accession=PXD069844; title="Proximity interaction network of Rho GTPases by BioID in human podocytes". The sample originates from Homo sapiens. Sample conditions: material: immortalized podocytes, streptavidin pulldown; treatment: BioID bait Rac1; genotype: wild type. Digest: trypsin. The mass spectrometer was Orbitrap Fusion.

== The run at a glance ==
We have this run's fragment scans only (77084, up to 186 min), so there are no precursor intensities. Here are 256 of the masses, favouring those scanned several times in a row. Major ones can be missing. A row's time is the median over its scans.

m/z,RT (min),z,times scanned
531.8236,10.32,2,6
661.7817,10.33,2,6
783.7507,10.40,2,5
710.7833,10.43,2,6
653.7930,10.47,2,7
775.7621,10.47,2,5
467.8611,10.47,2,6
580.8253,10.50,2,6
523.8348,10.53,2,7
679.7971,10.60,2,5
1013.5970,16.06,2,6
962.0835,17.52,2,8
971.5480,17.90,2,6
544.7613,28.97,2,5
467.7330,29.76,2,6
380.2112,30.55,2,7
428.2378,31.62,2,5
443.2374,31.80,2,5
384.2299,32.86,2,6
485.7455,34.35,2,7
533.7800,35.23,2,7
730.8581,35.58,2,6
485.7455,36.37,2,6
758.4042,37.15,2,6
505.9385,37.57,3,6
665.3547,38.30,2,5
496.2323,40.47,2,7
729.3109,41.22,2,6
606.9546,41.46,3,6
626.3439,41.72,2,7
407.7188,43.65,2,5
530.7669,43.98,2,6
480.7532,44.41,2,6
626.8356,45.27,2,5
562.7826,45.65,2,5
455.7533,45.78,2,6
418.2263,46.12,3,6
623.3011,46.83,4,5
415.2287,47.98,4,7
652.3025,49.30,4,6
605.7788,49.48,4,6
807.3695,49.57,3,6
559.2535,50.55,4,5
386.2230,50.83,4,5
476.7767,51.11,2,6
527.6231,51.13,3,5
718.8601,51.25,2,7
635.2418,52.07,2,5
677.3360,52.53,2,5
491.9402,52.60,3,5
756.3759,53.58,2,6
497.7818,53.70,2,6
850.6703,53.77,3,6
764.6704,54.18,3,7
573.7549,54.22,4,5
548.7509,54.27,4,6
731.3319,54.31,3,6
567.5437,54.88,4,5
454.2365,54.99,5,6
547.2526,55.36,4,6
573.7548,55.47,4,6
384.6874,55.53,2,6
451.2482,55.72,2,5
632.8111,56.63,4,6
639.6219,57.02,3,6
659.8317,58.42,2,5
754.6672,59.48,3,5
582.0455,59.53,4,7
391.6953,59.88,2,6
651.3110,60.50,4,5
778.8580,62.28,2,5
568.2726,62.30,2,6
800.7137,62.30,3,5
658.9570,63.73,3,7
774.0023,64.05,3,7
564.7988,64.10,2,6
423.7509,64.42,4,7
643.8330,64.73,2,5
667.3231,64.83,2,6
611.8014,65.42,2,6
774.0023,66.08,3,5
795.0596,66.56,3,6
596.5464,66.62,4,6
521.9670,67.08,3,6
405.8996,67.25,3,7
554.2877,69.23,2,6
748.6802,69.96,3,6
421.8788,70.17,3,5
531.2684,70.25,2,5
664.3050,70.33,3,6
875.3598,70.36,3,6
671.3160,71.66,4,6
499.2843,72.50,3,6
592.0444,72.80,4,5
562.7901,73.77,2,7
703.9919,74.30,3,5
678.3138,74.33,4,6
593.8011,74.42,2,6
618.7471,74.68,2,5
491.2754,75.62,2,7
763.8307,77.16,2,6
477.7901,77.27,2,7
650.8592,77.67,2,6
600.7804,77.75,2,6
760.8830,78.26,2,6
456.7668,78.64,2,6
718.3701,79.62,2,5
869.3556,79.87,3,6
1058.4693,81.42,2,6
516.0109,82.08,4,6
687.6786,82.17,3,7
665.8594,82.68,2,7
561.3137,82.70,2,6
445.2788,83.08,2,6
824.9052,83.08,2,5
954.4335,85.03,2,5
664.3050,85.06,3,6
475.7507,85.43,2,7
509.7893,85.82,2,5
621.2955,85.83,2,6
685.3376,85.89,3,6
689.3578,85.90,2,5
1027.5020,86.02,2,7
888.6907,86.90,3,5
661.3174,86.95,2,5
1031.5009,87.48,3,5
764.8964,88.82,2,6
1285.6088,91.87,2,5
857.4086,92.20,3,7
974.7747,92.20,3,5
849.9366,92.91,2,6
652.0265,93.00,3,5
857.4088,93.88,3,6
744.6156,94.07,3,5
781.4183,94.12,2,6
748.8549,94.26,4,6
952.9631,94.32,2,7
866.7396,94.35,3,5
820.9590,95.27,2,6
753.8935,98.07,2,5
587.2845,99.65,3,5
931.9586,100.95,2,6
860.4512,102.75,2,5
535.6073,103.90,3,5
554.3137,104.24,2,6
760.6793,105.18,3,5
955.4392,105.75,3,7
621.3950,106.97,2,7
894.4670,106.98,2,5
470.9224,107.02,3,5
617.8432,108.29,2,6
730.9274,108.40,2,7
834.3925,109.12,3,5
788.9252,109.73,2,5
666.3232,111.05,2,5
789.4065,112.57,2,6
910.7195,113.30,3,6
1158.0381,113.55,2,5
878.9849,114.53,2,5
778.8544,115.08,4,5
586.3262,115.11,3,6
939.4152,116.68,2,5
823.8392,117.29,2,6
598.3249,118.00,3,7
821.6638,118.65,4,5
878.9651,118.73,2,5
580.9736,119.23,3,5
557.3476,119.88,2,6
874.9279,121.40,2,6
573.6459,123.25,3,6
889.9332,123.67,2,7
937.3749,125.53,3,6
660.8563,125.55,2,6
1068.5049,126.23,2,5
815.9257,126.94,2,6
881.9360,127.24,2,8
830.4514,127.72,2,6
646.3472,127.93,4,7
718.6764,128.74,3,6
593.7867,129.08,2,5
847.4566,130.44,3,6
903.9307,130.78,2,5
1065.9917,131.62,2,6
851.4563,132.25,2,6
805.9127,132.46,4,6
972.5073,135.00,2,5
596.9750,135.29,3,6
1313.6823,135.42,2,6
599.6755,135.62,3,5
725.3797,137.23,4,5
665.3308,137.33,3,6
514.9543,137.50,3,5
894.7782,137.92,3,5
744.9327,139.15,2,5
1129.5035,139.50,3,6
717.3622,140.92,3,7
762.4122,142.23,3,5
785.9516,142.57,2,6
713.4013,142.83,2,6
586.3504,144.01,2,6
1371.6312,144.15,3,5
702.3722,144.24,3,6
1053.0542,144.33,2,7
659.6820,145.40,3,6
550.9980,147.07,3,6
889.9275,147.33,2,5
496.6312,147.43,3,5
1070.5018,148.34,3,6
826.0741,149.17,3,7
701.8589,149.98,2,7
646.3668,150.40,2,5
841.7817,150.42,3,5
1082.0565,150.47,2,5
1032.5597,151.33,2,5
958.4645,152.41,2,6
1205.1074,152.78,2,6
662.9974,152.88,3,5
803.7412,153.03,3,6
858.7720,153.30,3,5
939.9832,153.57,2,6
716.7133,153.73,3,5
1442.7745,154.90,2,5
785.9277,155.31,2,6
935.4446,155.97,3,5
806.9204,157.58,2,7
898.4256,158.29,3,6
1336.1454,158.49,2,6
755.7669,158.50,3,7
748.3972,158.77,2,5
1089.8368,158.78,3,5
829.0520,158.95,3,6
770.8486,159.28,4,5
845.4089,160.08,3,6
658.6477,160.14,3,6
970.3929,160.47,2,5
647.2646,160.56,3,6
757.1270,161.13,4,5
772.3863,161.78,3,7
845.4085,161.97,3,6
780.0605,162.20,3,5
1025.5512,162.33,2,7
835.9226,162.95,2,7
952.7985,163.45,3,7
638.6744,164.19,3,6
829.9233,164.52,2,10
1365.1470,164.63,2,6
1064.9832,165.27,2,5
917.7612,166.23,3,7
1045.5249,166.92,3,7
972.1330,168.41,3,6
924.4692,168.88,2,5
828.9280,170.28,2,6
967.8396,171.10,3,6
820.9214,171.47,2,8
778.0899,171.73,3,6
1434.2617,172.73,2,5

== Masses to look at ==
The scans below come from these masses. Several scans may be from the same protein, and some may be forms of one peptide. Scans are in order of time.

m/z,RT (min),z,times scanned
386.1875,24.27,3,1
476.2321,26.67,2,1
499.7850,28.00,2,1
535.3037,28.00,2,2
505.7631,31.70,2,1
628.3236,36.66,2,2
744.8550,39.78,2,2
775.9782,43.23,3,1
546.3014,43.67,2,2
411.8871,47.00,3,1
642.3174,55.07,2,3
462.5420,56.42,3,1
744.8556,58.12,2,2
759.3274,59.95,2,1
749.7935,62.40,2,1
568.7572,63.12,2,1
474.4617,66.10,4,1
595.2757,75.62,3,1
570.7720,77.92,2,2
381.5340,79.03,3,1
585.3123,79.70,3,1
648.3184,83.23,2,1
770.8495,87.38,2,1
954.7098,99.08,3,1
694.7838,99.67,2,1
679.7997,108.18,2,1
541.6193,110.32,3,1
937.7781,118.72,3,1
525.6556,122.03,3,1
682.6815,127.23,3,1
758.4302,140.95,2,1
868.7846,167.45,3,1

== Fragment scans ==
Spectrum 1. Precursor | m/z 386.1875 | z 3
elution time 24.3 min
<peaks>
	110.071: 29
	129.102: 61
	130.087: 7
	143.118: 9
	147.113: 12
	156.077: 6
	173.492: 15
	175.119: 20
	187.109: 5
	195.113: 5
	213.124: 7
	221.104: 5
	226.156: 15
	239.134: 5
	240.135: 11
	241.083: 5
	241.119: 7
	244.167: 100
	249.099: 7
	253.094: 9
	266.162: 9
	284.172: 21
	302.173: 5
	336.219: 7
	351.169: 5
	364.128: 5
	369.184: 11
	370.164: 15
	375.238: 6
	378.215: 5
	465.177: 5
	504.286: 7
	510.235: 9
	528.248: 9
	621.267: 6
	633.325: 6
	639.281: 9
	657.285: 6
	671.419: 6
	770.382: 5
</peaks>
Rank 1: KEELEEDHK (firm, 99%)
Fragment matches: y1 at 147.113, y2 at 284.172, y4 at 528.248, y5 at 657.285, y1-H2O at 129.102, y1-NH3 at 130.087, y2-H2O at 266.162, y4-H2O at 510.235, y5-H2O at 639.281, b2-H2O at 240.135, b2-NH3 at 241.119, b3-NH3 at 370.164, imm. H at 110.071

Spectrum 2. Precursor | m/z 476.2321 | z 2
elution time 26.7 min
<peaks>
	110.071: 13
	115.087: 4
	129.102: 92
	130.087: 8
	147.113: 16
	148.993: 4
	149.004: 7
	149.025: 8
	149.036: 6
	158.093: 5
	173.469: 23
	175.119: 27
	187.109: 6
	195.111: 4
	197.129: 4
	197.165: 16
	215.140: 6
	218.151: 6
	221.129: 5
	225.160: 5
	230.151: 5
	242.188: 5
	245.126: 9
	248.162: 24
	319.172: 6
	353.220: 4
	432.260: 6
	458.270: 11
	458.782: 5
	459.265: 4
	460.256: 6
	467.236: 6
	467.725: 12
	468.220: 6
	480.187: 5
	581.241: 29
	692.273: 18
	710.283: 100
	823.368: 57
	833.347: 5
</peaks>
Rank 1: KIETC(+58.01)GSR (firm, 99%)
Fragment matches: y1 at 175.119, y3 at 319.172, y4 at 480.187, y5 at 581.241, y6 at 710.283, y7 at 823.368, b2 at 242.188, y1-NH3 at 158.093, y2-NH3 at 245.126, y6-H2O at 692.273, b2-NH3 at 225.160, b3-H2O at 353.220, precursor-H2O(2+) at 467.236, precursor-NH3(2+) at 467.725

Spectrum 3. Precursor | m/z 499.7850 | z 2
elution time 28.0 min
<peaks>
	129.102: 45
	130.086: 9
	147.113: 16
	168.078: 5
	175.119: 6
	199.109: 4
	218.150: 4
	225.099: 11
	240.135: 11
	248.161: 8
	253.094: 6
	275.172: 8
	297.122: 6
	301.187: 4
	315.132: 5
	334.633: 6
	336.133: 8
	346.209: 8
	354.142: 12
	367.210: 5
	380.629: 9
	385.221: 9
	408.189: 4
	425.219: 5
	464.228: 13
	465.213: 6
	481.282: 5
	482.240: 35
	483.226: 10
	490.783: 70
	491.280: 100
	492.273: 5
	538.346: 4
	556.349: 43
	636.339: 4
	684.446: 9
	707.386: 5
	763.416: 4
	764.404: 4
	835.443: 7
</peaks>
Rank 1: QGEKPLAGAK (firm, 99%)
Fragment matches: y1 at 147.113, y2 at 218.150, y3 at 275.172, y4 at 346.209, y6 at 556.349, y7 at 684.446, b3 at 315.132, y1-H2O at 129.102, y1-NH3 at 130.086, b2-H2O at 168.078, b3-H2O at 297.122, b4-H2O at 425.219, b6-NH3 at 636.339, b8-H2O at 763.416, b8-NH3 at 764.404, b9-NH3 at 835.443, precursor-H2O(2+) at 490.783

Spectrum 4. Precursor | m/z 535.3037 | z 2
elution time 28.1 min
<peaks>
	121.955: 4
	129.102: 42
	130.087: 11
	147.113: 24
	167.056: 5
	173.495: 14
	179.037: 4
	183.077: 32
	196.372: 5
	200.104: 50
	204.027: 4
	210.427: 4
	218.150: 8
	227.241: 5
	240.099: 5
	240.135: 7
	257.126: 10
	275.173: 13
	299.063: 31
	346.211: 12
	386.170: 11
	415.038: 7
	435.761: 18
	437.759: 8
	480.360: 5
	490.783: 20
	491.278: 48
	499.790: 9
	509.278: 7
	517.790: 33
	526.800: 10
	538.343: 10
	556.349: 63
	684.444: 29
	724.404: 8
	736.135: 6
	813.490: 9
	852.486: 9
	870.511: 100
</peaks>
Against scan 3, this peptide measures about 71.04 Da heavier. Shared peaks include that scan's y1, y2, y3, y4, y6 and y7. Shifted by that mass: scan 3's b3 to 386.170 (b4 here).
Rank 1: AQGEKPLAGAK (firm, 99%)
Fragment matches: y1 at 147.113, y2 at 218.150, y3 at 275.173, y4 at 346.211, y6 at 556.349, y7 at 684.444, y8 at 813.490, y9 at 870.511, y9(2+) at 435.761, y10(2+) at 499.790, b2 at 200.104, b3 at 257.126, b4 at 386.170, b7 at 724.404, y1-H2O at 129.102, y1-NH3 at 130.087, y10-H2O(2+) at 490.783, y10-NH3(2+) at 491.278, b2-NH3 at 183.077, b3-NH3 at 240.099, precursor-NH3(2+) at 526.800

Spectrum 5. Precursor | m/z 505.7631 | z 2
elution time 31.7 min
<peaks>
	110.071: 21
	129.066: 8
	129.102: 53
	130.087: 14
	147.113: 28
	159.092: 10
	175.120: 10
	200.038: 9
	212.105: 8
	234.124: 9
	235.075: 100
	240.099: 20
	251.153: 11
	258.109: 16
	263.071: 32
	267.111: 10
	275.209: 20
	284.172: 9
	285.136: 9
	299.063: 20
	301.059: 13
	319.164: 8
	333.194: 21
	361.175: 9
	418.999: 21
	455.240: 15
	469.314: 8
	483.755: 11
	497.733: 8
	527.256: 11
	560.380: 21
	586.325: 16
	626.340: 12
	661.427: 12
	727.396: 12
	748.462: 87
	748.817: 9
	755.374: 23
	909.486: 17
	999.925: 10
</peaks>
Rank 1: TC(+58.01)STTALKK (firm, 99%)
Fragment matches: y1 at 147.113, y2 at 275.209, y5 at 560.380, y6 at 661.427, y7 at 748.462, y8(2+) at 455.240, b2 at 263.071, y1-H2O at 129.102, y1-NH3 at 130.087, a2 at 235.075, internal STTA at 361.175

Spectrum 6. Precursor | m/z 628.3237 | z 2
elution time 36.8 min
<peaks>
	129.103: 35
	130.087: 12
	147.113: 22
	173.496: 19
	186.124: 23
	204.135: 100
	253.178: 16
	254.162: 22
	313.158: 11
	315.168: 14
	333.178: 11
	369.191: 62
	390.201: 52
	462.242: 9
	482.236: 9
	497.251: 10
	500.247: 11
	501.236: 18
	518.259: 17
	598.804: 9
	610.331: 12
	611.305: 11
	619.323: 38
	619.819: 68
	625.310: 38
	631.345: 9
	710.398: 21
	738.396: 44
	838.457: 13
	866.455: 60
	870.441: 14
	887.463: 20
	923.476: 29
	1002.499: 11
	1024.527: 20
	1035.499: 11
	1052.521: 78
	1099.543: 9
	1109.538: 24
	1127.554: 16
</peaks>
Rank 1: RPDQQLQGEGK (firm, 99%)
Fragment matches: y1 at 147.113, y2 at 204.135, y3 at 333.178, y4 at 390.201, y5 at 518.259, y6 at 631.345, y8 at 887.463, y9 at 1002.499, y10 at 1099.543, b2 at 254.162, b3 at 369.191, b4 at 497.251, b5 at 625.310, b5(2+) at 313.158, b6 at 738.396, b7 at 866.455, b8 at 923.476, b8(2+) at 462.242, b9 at 1052.521, b10 at 1109.538, y1-H2O at 129.103, y1-NH3 at 130.087, y2-H2O at 186.124, y3-H2O at 315.168, y5-H2O at 500.247, y5-NH3 at 501.236, y8-NH3 at 870.441, b9-NH3 at 1035.499, a6 at 710.398, a7 at 838.457, a9 at 1024.527, precursor-H2O(2+) at 619.323, precursor-NH3(2+) at 619.819

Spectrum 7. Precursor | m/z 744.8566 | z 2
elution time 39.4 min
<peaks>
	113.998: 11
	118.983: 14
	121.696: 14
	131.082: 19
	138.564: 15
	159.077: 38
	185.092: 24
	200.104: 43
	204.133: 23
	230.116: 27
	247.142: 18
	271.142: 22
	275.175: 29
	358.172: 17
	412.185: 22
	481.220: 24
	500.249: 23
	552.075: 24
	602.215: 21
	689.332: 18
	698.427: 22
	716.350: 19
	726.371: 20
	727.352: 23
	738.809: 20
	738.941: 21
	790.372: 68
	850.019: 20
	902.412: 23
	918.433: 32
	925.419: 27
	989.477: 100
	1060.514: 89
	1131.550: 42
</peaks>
Rank 1: SAAQAAAQTNS(+27.99)NAAGK (fair, 80%)
Fragment matches: y2 at 204.133, y3 at 275.175, y7 at 689.332, y8 at 790.372, y9 at 918.433, y10 at 989.477, y11 at 1060.514, y12 at 1131.550, b2 at 159.077, b3 at 230.116, b4 at 358.172, b6 at 500.249, b5-NH3 at 412.185, a2 at 131.082, internal AQ at 200.104, internal AAQ at 271.142

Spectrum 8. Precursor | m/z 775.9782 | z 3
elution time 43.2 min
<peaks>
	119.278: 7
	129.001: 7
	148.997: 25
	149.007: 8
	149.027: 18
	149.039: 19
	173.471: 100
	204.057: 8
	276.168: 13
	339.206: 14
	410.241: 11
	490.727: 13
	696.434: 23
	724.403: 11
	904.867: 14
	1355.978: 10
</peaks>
Rank 1: ATETDC(+58.01)NDKC(+58.01)SHNTEVGETR (tentative, 60%)
Fragment matches: y2 at 276.168, y15(2+) at 904.867

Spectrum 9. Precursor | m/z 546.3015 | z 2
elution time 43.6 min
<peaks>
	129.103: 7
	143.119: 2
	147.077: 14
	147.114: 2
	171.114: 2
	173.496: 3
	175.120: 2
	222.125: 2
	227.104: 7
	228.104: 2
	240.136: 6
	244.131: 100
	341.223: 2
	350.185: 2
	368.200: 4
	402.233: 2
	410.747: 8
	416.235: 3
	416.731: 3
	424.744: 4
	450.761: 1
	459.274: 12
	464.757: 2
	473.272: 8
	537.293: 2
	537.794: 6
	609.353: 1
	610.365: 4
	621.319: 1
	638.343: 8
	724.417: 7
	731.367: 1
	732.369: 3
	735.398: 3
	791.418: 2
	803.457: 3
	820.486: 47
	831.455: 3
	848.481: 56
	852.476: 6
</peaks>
Rank 1: no reliable match

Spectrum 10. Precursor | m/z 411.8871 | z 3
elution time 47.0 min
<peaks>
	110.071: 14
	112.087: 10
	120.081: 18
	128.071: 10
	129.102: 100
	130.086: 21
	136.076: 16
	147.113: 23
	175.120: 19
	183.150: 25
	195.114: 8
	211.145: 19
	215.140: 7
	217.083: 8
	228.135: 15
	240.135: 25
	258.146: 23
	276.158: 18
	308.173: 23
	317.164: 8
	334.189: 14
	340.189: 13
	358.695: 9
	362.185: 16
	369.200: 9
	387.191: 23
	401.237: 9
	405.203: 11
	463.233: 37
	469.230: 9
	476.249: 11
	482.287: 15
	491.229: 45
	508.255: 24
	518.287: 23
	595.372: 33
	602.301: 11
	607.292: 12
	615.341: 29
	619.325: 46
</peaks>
Rank 1: no reliable match

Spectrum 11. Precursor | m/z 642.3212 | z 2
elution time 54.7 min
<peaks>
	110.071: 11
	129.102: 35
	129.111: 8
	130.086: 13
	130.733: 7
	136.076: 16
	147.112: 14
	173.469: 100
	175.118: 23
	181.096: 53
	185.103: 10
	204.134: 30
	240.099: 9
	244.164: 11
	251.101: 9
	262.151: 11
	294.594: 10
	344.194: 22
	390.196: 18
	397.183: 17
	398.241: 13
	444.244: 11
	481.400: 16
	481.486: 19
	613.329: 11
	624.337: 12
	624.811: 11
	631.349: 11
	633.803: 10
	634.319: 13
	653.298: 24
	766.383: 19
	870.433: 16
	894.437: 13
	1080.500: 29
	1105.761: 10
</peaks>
Compared with scan 6, the neutral mass is about 27.99 Da heavier. Shared peaks include that scan's y1, y2, y4 and y6. Moved by the same mass: scan 6's b3 to 397.183, b5 to 653.298, b6 to 766.383, b7 to 894.437, b9 to 1080.500.
Rank 1: (+27.99)-RPDQQLQGEGK (good, 85%)
Fragment matches: y1 at 147.112, y2 at 204.134, y4 at 390.196, y6 at 631.349, b1 at 185.103, b3 at 397.183, b5 at 653.298, b6 at 766.383, b7 at 894.437, b9 at 1080.500, y1-H2O at 129.102, y1-NH3 at 130.086, y6-H2O at 613.329, y8-NH3 at 870.433, precursor-NH3(2+) at 633.803

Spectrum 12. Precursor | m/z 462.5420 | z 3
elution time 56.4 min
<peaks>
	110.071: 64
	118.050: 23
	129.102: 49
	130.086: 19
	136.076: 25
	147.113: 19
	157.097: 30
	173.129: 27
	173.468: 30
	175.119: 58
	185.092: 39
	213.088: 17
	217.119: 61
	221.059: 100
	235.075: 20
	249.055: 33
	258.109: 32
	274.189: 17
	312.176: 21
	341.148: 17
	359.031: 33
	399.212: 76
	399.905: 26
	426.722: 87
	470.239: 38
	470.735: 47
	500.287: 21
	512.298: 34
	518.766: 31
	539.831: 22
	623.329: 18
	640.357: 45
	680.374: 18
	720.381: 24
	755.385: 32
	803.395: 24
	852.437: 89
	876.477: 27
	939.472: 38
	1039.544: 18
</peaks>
Rank 1: SC(+58.01)TPSPDQISHR (firm, 99%)
Fragment matches: y1 at 175.119, y2 at 312.176, y3 at 399.212, y4 at 512.298, y5 at 640.357, y6 at 755.385, y7 at 852.437, y7(2+) at 426.722, y8 at 939.472, y8(2+) at 470.239, y9(2+) at 518.766, b2 at 249.055, y5-NH3 at 623.329, a2 at 221.059, internal PS-CO at 157.097, internal PS at 185.092, internal PD at 213.088, internal PDQ at 341.148, imm. H at 110.071

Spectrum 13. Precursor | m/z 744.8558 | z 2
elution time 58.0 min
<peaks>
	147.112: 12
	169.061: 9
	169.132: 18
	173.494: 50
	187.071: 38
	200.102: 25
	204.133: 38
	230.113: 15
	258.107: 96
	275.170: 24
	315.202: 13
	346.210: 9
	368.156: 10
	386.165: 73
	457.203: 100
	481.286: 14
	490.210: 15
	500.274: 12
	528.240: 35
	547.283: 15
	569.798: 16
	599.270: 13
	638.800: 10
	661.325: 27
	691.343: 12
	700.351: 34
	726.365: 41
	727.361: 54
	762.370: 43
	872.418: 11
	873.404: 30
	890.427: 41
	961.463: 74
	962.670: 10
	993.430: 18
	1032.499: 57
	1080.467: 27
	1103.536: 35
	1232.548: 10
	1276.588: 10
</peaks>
Rank 1: (+27.99)-SAAQAAAQTNSNAAGK (good, 90%)
Fragment matches: y1 at 147.112, y2 at 204.133, y3 at 275.170, y4 at 346.210, y6 at 547.283, y7 at 661.325, y8 at 762.370, y9 at 890.427, y10 at 961.463, y11 at 1032.499, y12 at 1103.536, b2 at 187.071, b3 at 258.107, b4 at 386.165, b5 at 457.203, b6 at 528.240, b7 at 599.270, y9-H2O at 872.418, y9-NH3 at 873.404, b2-H2O at 169.061, b4-H2O at 368.156, a3 at 230.113, internal AQ at 200.102

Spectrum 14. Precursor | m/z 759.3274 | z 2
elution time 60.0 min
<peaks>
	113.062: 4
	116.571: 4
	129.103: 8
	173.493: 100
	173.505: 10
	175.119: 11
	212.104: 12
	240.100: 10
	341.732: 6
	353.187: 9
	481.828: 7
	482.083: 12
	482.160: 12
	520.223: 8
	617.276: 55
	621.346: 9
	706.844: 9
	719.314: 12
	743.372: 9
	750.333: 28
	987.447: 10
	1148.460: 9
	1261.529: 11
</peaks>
Rank 1: QQIC(+58.01)NQQPPC(+58.01)SR (firm, 99%)
Fragment matches: y1 at 175.119, y4 at 520.223, y5 at 617.276, y8 at 987.447, y9 at 1148.460, y10 at 1261.529, b2-NH3 at 240.100, b3-NH3 at 353.187, precursor-H2O(2+) at 750.333

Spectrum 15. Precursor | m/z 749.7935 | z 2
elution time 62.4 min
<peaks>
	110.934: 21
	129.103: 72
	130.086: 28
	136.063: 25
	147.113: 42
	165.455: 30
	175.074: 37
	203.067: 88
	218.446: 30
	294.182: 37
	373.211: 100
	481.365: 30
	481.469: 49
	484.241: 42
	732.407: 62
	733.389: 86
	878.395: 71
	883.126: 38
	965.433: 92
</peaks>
Rank 1: SDDDTSNFDEPEK (good, 90%)
Fragment matches: y1 at 147.113, y3 at 373.211, y7 at 878.395, y8 at 965.433, b2 at 203.067, y1-H2O at 129.103, y1-NH3 at 130.086, y4-H2O at 484.241, a2 at 175.074

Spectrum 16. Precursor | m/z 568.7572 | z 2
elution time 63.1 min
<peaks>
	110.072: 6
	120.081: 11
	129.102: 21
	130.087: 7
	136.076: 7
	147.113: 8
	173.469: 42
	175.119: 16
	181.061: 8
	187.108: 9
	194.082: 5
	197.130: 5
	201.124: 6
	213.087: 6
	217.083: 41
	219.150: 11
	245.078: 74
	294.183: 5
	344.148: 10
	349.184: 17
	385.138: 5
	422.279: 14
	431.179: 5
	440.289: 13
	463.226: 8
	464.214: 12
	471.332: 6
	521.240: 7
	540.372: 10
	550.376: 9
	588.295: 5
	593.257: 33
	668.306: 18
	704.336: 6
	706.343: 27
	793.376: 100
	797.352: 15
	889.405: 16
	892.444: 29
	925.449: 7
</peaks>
Rank 1: DEVSLEDSSR (firm, 99%)
Fragment matches: y1 at 175.119, y3 at 349.184, y4 at 464.214, y5 at 593.257, y6 at 706.343, y7 at 793.376, y8 at 892.444, b2 at 245.078, b3 at 344.148, b4 at 431.179, a2 at 217.083, internal VS at 187.108, internal SL at 201.124

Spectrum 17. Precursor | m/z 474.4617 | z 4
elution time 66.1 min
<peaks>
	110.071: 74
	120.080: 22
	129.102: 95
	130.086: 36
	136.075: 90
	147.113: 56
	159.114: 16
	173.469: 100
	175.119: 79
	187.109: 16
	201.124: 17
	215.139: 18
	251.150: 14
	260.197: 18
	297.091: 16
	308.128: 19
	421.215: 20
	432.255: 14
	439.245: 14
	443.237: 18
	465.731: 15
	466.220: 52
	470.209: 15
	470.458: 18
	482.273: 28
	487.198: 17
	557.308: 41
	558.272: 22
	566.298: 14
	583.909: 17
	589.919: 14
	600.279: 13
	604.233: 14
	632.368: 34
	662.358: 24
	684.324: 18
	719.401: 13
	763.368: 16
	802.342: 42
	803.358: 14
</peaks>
Rank 1: KYC(+58.01)QRPC(+58.01)DNLHLC(+58.01)K (good, 90%)
Fragment matches: y1 at 147.113, y2 at 308.128, y3 at 421.215, y4 at 558.272, y12(2+) at 802.342, y1-H2O at 129.102, y1-NH3 at 130.086, b9-NH3(2+) at 604.233, precursor-NH3(4+) at 470.209, imm. H at 110.071, imm. Y at 136.075, precursor-NH3(4+) iso1 at 470.458

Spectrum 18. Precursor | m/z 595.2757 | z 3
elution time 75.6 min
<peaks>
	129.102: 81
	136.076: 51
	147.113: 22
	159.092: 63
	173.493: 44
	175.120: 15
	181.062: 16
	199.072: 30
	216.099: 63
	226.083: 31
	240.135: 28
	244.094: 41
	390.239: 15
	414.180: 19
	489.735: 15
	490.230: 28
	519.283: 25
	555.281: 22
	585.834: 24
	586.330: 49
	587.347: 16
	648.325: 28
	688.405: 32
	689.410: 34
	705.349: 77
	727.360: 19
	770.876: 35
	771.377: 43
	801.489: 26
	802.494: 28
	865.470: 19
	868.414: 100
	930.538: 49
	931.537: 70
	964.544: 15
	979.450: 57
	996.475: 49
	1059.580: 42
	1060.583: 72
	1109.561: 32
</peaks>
Rank 1: NESGTWIQYGEEKDK (firm, 99%)
Fragment matches: y1 at 147.113, y3 at 390.239, y4 at 519.283, y5 at 648.325, y6 at 705.349, y7 at 868.414, y8 at 996.475, y9 at 1109.561, y9(2+) at 555.281, y12(2+) at 727.360, y13(2+) at 770.876, b2 at 244.094, y1-H2O at 129.102, y8-NH3 at 979.450, y8-H2O(2+) at 489.735, y8-NH3(2+) at 490.230, b2-H2O at 226.083, a2 at 216.099, imm. Y at 136.076, imm. W at 159.092, y13(2+) iso1 at 771.377

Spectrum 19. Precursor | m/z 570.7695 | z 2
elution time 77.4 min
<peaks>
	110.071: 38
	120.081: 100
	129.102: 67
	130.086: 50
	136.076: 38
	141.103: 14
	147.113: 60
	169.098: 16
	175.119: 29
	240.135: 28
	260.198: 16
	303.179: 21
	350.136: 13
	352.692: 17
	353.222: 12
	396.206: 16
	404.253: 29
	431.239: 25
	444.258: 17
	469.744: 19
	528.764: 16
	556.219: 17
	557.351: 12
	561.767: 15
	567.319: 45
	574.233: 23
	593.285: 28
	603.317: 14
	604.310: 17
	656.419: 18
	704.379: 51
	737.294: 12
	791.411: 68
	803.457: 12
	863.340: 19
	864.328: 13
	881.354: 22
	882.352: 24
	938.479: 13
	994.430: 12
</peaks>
Rank 1: (+27.99)-SSFSHYSGLK (fair, 80%); alternatively S(+27.99)SFSHYSGLK (speculative, 5%); alternatively SS(+27.99)FSHYSGLK (speculative, 5%)
Fragment matches, assuming the first: y1 at 147.113, y2 at 260.198, y4 at 404.253, y5 at 567.319, y6 at 704.379, y6(2+) at 352.692, y7 at 791.411, y7(2+) at 396.206, y8 at 938.479, y8(2+) at 469.744, b3 at 350.136, b5 at 574.233, b6 at 737.294, b8 at 881.354, b9 at 994.430, y1-H2O at 129.102, y1-NH3 at 130.086, b5-H2O at 556.219, b8-H2O at 863.340, precursor-H2O(2+) at 561.767, imm. H at 110.071, imm. F at 120.081, imm. Y at 136.076, b8 iso1 at 882.352

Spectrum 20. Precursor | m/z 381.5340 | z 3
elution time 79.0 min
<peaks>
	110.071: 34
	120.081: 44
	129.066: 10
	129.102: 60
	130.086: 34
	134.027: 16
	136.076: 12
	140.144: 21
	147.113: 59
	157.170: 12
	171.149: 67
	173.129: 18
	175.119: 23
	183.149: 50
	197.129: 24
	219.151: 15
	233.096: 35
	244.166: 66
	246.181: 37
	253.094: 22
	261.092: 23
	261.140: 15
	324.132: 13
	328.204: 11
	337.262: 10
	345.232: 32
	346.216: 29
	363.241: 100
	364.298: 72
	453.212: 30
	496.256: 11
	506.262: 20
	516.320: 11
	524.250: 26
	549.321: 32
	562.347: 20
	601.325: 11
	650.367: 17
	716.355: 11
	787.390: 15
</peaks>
Rank 1: SLHDALC(+58.01)VVK (firm, 99%)
Fragment matches: y1 at 147.113, y2 at 246.181, y3(2+) at 173.129, y4 at 506.262, b4 at 453.212, b5 at 524.250, y1-H2O at 129.102, y1-NH3 at 130.086, y7-H2O at 787.390, internal HDA at 324.132, imm. H at 110.071

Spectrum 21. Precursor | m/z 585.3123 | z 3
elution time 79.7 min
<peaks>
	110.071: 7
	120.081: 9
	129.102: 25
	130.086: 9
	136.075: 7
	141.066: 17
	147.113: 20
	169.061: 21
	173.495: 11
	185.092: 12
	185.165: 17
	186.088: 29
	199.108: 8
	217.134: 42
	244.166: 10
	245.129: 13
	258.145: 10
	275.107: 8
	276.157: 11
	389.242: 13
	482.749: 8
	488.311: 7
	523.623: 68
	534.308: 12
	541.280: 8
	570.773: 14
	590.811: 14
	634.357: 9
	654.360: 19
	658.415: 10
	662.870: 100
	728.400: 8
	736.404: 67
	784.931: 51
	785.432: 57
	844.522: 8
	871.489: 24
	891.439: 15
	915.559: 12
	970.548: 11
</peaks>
Rank 1: ANPFGGASHAK(+58.01)GIVLEK (fair, 75%)
Fragment matches: y1 at 147.113, y2 at 276.157, y3 at 389.242, y4 at 488.311, y6 at 658.415, y7 at 844.522, y8 at 915.559, y12(2+) at 634.357, y13(2+) at 662.870, y14(2+) at 736.404, y15(2+) at 784.931, y15(3+) at 523.623, b2 at 186.088, y1-H2O at 129.102, y1-NH3 at 130.086, y2-H2O at 258.145, y13-NH3(2+) at 654.360, b2-NH3 at 169.061, internal PF-CO at 217.134, internal PF at 245.129, imm. H at 110.071, imm. F at 120.081, y15(2+) iso1 at 785.432

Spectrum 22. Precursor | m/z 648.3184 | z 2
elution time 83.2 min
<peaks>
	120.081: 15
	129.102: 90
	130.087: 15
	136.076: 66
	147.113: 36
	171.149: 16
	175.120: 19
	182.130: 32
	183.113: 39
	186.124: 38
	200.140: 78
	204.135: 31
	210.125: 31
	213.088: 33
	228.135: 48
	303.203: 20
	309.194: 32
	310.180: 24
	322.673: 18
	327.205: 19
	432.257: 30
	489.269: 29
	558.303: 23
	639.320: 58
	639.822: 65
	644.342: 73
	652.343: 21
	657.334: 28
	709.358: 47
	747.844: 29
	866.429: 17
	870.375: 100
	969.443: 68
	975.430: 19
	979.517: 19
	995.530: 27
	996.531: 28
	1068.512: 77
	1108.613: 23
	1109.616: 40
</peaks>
Rank 1: QVVVC(+58.01)GYGEVGK (firm, 99%)
Fragment matches: y1 at 147.113, y2 at 204.135, y3 at 303.203, y5 at 489.269, y6 at 652.343, y7 at 709.358, y8 at 870.375, y9 at 969.443, y10 at 1068.512, b2 at 228.135, b3 at 327.205, y1-H2O at 129.102, y1-NH3 at 130.087, y2-H2O at 186.124, b2-H2O at 210.125, b3-H2O at 309.194, b3-NH3 at 310.180, b9-H2O at 975.430, a2 at 200.140, precursor-H2O(2+) at 639.320, imm. Y at 136.076, precursor-H2O(2+) iso1 at 639.822

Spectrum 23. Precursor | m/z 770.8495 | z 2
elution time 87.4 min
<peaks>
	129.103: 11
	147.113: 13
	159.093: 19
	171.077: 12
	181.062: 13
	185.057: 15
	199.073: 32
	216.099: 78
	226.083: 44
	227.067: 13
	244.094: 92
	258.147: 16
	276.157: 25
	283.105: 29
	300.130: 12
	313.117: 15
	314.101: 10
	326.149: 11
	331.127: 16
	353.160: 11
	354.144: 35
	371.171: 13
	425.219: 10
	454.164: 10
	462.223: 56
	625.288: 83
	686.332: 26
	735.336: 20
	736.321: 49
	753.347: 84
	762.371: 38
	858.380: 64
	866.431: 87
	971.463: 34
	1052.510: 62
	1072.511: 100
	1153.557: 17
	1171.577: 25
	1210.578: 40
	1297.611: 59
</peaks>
Against scan 18, the neutral mass is about 243.12 Da lighter. The peaks in common include that scan's b2 and y1. Moved by the same mass: scan 18's y4 to 276.157 (y2 here), y6 to 462.223 (y4 here), y7 to 625.288 (y5 here), y8 to 753.347 (y6 here), y9 to 866.431 (y7 here).
Rank 1: NESGTWIQYGEEK (firm, 99%)
Fragment matches: y1 at 147.113, y2 at 276.157, y4 at 462.223, y5 at 625.288, y6 at 753.347, y7 at 866.431, y8 at 1052.510, y9 at 1153.557, y10 at 1210.578, y11 at 1297.611, b2 at 244.094, b3 at 331.127, y1-H2O at 129.103, y2-H2O at 258.147, y6-H2O at 735.336, y6-NH3 at 736.321, b2-H2O at 226.083, b2-NH3 at 227.067, b3-H2O at 313.117, b3-NH3 at 314.101, a2 at 216.099, imm. W at 159.093
Probably co-isolated: QGNAVTLGDYYQGR/2 at m/z 771.37, with b3 at 300.130, b4 at 371.171, y5 at 686.332, y7 at 858.380, y8 at 971.463, y9 at 1072.511, y10 at 1171.577

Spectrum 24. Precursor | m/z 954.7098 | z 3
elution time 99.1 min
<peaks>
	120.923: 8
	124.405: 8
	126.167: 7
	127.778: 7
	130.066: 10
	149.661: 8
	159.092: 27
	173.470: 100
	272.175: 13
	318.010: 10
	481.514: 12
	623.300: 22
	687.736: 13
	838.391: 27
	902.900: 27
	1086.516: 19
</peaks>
Rank 1: GNSSDHEGC(+58.01)WNEESWTFSQSGTSGSK (tentative, 60%)
Fragment matches: y7 at 623.300, y9 at 838.391, y11 at 1086.516, b12(2+) at 687.736, imm. W at 159.092

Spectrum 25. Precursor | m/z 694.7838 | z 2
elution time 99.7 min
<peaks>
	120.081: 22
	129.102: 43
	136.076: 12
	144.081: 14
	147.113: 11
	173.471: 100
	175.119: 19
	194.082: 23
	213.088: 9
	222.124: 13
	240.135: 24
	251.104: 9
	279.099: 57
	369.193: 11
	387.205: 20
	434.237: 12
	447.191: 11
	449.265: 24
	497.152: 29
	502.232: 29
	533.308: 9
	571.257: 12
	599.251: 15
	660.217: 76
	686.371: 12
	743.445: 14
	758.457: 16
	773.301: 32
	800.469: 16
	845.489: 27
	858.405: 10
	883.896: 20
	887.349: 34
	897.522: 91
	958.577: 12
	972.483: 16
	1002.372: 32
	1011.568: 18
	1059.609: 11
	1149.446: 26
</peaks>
Rank 1: (-17.03)-QKFDNLYC(+58.01)C(+58.01)R (firm, 99%)
Fragment matches: y1 at 175.119, y3 at 497.152, y4 at 660.217, y5 at 773.301, y6 at 887.349, y7 at 1002.372, y8 at 1149.446, b2 at 240.135, b3 at 387.205, b4 at 502.232, b2-H2O at 222.124, b3-H2O at 369.193, b5-NH3 at 599.251, imm. F at 120.081, imm. Y at 136.076

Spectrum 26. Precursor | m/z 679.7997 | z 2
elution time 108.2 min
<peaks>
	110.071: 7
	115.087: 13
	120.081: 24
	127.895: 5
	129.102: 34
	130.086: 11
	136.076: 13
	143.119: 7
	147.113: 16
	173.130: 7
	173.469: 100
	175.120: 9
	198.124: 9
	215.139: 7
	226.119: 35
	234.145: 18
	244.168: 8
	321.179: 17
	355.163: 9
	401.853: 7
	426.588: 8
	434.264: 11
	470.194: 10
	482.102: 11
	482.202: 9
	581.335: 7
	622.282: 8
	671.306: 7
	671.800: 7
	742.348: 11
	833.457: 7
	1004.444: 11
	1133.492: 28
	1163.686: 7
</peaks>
Rank 1: PQEDFC(+58.01)FLSSK (firm, 99%)
Fragment matches: y1 at 147.113, y2 at 234.145, y3 at 321.179, y4 at 434.264, y5 at 581.335, y6 at 742.348, y8 at 1004.444, y9 at 1133.492, b2 at 226.119, b3 at 355.163, b4 at 470.194, y1-H2O at 129.102, y1-NH3 at 130.086, y10-H2O(2+) at 622.282, a2 at 198.124, imm. F at 120.081

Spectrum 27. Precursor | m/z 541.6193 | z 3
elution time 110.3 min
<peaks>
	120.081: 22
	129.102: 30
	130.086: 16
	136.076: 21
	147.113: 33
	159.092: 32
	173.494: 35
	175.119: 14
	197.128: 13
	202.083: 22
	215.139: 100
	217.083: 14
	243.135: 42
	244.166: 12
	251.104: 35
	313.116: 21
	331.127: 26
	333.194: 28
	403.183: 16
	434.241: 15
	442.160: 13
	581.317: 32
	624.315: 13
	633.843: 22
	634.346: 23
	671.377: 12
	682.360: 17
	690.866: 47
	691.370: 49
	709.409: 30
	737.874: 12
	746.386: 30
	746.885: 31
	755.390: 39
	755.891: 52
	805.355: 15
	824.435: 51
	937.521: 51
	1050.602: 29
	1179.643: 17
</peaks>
Rank 1: IENSELLDKFTWK (firm, 99%)
Fragment matches: y1 at 147.113, y2 at 333.194, y3 at 434.241, y4 at 581.317, y5 at 709.409, y6 at 824.435, y7 at 937.521, y8 at 1050.602, y9 at 1179.643, y10(2+) at 633.843, y11(2+) at 690.866, y12(2+) at 755.390, b2 at 243.135, y1-H2O at 129.102, y1-NH3 at 130.086, y11-NH3(2+) at 682.360, y12-H2O(2+) at 746.386, y12-NH3(2+) at 746.885, a2 at 215.139, internal NS at 202.083, internal SE at 217.083, internal ENS-H2O at 313.116, internal ENS at 331.127, imm. F at 120.081, imm. W at 159.092, y10(2+) iso1 at 634.346, y11(2+) iso1 at 691.370, y12(2+) iso1 at 755.891

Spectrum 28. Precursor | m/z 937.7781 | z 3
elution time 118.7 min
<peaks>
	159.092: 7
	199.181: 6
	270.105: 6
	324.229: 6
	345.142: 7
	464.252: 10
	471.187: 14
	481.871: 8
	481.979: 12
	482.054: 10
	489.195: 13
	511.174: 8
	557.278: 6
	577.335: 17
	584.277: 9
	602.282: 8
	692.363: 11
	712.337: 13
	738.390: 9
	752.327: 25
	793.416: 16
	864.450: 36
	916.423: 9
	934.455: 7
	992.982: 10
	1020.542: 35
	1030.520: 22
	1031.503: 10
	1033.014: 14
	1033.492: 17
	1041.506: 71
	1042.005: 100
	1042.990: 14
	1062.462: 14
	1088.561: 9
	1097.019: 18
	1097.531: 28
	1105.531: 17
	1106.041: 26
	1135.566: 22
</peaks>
Rank 1: SGTQDIQPGPLFNNNADGVATDITSTR and a sodium ion in place of a proton (+21.982 Da), position not fixed by the fragments (tentative, 40%)
Fragment matches: y4 at 464.252, y5 at 577.335, y6 at 692.363, y7 at 793.416, y8 at 864.450, y10 at 1020.542, y19(2+) at 992.982, y20(2+) at 1041.506, y21(2+) at 1105.531, b5 at 489.195, b6 at 602.282, y21-NH3(2+) at 1097.019, b5-H2O at 471.187, b6-H2O at 584.277, b7-H2O at 712.337, internal TQD at 345.142, y20(2+) iso1 at 1042.005, y21(2+) iso1 at 1106.041

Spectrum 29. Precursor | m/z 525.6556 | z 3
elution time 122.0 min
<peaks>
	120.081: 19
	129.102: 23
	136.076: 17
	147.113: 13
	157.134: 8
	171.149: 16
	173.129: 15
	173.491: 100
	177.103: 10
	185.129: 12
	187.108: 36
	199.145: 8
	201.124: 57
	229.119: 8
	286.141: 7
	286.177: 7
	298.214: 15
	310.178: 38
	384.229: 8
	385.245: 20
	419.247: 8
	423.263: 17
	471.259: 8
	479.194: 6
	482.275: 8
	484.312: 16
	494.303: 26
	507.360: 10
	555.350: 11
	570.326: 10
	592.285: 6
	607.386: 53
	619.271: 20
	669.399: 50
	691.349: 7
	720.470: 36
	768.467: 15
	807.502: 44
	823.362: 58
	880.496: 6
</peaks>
Rank 1: VVK(+58.01)VANVSLLALYK (fair, 75%)
Fragment matches: y1 at 147.113, y2 at 310.178, y3 at 423.263, y4 at 494.303, y5 at 607.386, y6 at 720.470, y7 at 807.502, b2 at 199.145, b3 at 385.245, b4 at 484.312, b5 at 555.350, b6 at 669.399, b7 at 768.467, y1-H2O at 129.102, b8-H2O(2+) at 419.247, a2 at 171.149, internal LA-CO at 157.134, internal SL-CO at 173.129, internal LA at 185.129, internal VS at 187.108, internal SL at 201.124, internal VK(+58.01) at 286.177, internal LLA at 298.214, internal VANV at 384.229, internal K(+58.01)VAN at 471.259, imm. Y at 136.076

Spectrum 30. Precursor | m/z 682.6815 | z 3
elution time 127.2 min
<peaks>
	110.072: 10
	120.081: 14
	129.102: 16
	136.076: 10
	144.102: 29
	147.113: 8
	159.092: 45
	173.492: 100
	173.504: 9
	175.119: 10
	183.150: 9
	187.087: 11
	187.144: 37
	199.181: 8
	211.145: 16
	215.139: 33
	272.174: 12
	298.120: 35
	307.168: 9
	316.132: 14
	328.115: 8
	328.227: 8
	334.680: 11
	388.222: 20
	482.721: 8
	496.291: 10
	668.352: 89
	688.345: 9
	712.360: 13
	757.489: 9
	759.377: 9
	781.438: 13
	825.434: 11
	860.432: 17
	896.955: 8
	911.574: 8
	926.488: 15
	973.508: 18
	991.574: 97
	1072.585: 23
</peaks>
Rank 1: (+42.01)-SWLSSSQGVVLTAYHPSGK (good, 90%)
Fragment matches: y1 at 147.113, y4 at 388.222, y6 at 688.345, y7 at 759.377, y8 at 860.432, y9 at 973.508, y10 at 1072.585, b2 at 316.132, y1-H2O at 129.102, b2-H2O at 298.120, imm. H at 110.072, imm. Y at 136.076, imm. W at 159.092

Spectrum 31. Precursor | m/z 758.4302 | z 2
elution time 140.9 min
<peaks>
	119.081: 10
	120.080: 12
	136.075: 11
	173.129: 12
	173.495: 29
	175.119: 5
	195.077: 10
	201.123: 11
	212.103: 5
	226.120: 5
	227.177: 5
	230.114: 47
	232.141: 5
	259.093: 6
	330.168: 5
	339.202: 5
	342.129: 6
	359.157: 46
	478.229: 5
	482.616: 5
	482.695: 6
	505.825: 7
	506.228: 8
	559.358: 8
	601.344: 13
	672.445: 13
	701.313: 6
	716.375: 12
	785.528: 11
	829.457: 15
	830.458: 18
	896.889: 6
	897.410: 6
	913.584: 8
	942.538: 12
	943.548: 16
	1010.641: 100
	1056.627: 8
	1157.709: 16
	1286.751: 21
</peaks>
Rank 1: TQEFPQILTLIGR (firm, 99%)
Fragment matches: y1 at 175.119, y2 at 232.141, y5 at 559.358, y6 at 672.445, y7 at 785.528, y8 at 913.584, y9 at 1010.641, y9(2+) at 505.825, y10 at 1157.709, y11 at 1286.751, b2 at 230.114, b3 at 359.157, b4 at 506.228, b2-H2O at 212.103, b3-NH3 at 342.129, a4 at 478.229, internal PQ at 226.120, internal IL at 227.177, internal PQI at 339.202, imm. F at 120.080
Probably co-isolated: SLEELLLDANQLR/2 at m/z 757.41, with b2 at 201.123, b3 at 330.168, y5 at 601.344, y6 at 716.375, y7 at 829.457, y8 at 942.538

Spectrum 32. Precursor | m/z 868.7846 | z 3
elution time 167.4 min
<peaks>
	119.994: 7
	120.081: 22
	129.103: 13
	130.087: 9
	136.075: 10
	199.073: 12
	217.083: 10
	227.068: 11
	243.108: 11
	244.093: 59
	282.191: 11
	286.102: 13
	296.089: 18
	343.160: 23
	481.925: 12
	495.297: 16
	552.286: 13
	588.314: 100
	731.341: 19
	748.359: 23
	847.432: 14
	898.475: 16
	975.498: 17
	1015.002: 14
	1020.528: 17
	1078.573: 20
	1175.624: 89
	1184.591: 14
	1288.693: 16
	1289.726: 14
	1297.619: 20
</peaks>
Rank 1: DQVEYLVQQNVIPPFC(+58.01)NLLSVK (good, 90%)
Fragment matches: y9 at 1078.573, y10 at 1175.624, y10(2+) at 588.314, y11 at 1288.693, b2 at 244.093, b3 at 343.160, b6 at 748.359, b7 at 847.432, b8 at 975.498, y1-H2O at 129.103, y1-NH3 at 130.087, b2-NH3 at 227.068, b6-NH3 at 731.341, imm. F at 120.081, imm. Y at 136.075

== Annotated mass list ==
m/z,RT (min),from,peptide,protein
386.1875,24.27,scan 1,KEELEEDHK,BBX
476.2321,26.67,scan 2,KIETC(+58.01)GSR,BBX
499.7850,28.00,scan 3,QGEKPLAGAK,AHCYL1 (or a close relative)
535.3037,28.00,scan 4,AQGEKPLAGAK,AHCYL1 (or a close relative)
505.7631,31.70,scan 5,TC(+58.01)STTALKK,HP1BP3
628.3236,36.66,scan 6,RPDQQLQGEGK,SERBP1
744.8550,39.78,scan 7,SAAQAAAQTNS(+27.99)NAAGK (uncertain),"SERBP1, if the peptide is right"
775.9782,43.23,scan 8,ATETDC(+58.01)NDKC(+58.01)SHNTEVGETR (uncertain),"BBX, if the peptide is right"
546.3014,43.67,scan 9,unknown,-
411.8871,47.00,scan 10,unknown,-
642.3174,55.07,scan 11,(+27.99)-RPDQQLQGEGK,SERBP1
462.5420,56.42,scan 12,SC(+58.01)TPSPDQISHR,ZC3HAV1
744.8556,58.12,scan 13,(+27.99)-SAAQAAAQTNSNAAGK,SERBP1
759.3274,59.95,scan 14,QQIC(+58.01)NQQPPC(+58.01)SR,ZC3HAV1
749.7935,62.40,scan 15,SDDDTSNFDEPEK,CIT
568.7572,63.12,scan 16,DEVSLEDSSR,STIM2
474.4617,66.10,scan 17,KYC(+58.01)QRPC(+58.01)DNLHLC(+58.01)K,ZC3HAV1
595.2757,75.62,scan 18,NESGTWIQYGEEKDK,ZC3HAV1
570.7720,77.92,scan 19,(+27.99)-SSFSHYSGLK (site uncertain),SERBP1
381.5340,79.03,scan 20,SLHDALC(+58.01)VVK,TCP1
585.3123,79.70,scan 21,ANPFGGASHAK(+58.01)GIVLEK (uncertain),"RPS23, if the peptide is right"
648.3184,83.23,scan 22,QVVVC(+58.01)GYGEVGK,AHCYL1 (or a close relative)
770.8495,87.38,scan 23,NESGTWIQYGEEK,ZC3HAV1
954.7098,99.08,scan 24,GNSSDHEGC(+58.01)WNEESWTFSQSGTSGSK (uncertain),"BBX, if the peptide is right"
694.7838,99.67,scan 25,(-17.03)-QKFDNLYC(+58.01)C(+58.01)R,AHCYL1 (or a close relative)
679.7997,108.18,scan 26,PQEDFC(+58.01)FLSSK,ZC3HAV1
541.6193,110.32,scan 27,IENSELLDKFTWK,ZC3HAV1
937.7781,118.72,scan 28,"SGTQDIQPGPLFNNNADGVATDITSTR plus a sodium ion in place of a proton (+21.982 Da), site not determined (only a guess)","ZC3HAV1, if the peptide is right"
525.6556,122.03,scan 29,VVK(+58.01)VANVSLLALYK (uncertain),"RPS23, if the peptide is right"
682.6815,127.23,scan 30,(+42.01)-SWLSSSQGVVLTAYHPSGK,ARHGAP18
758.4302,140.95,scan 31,TQEFPQILTLIGR,ERAP1
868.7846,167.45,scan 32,DQVEYLVQQNVIPPFC(+58.01)NLLSVK,KPNA3

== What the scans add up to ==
- Scans 1 and 2: 2 peptides of HMG box transcription factor BBX (BBX, Q8WY36). These scans cover residues 394-402 and 602-609 of its 941 residues. Scans 8 and 24 may belong here too.
- Scans 3, 4, 22 and 25: 4 peptides of S-adenosylhomocysteine hydrolase-like protein 1 (AHCYL1, O43865). These scans cover residues 137-147, 285-294 and 313-324 of its 530 residues. Each could also come from a close relative.
- Scans 6, 11, 13 and 19: 3 peptides of SERPINE1 mRNA-binding protein 1 (SERBP1, Q8NC51). These scans cover residues 53-68, 112-122 and 202-211 of its 408 residues. Scan 7 may belong here too.
- Scans 12, 14, 17, 18, 23, 26 and 27: 7 peptides of Zinc finger CCCH-type antiviral protein 1 (ZC3HAV1, Q7Z2W4). These scans cover residues 76-89, 159-170, 271-282, 613-627, 716-726 and 762-774 of its 902 residues. Scan 28 may belong here too.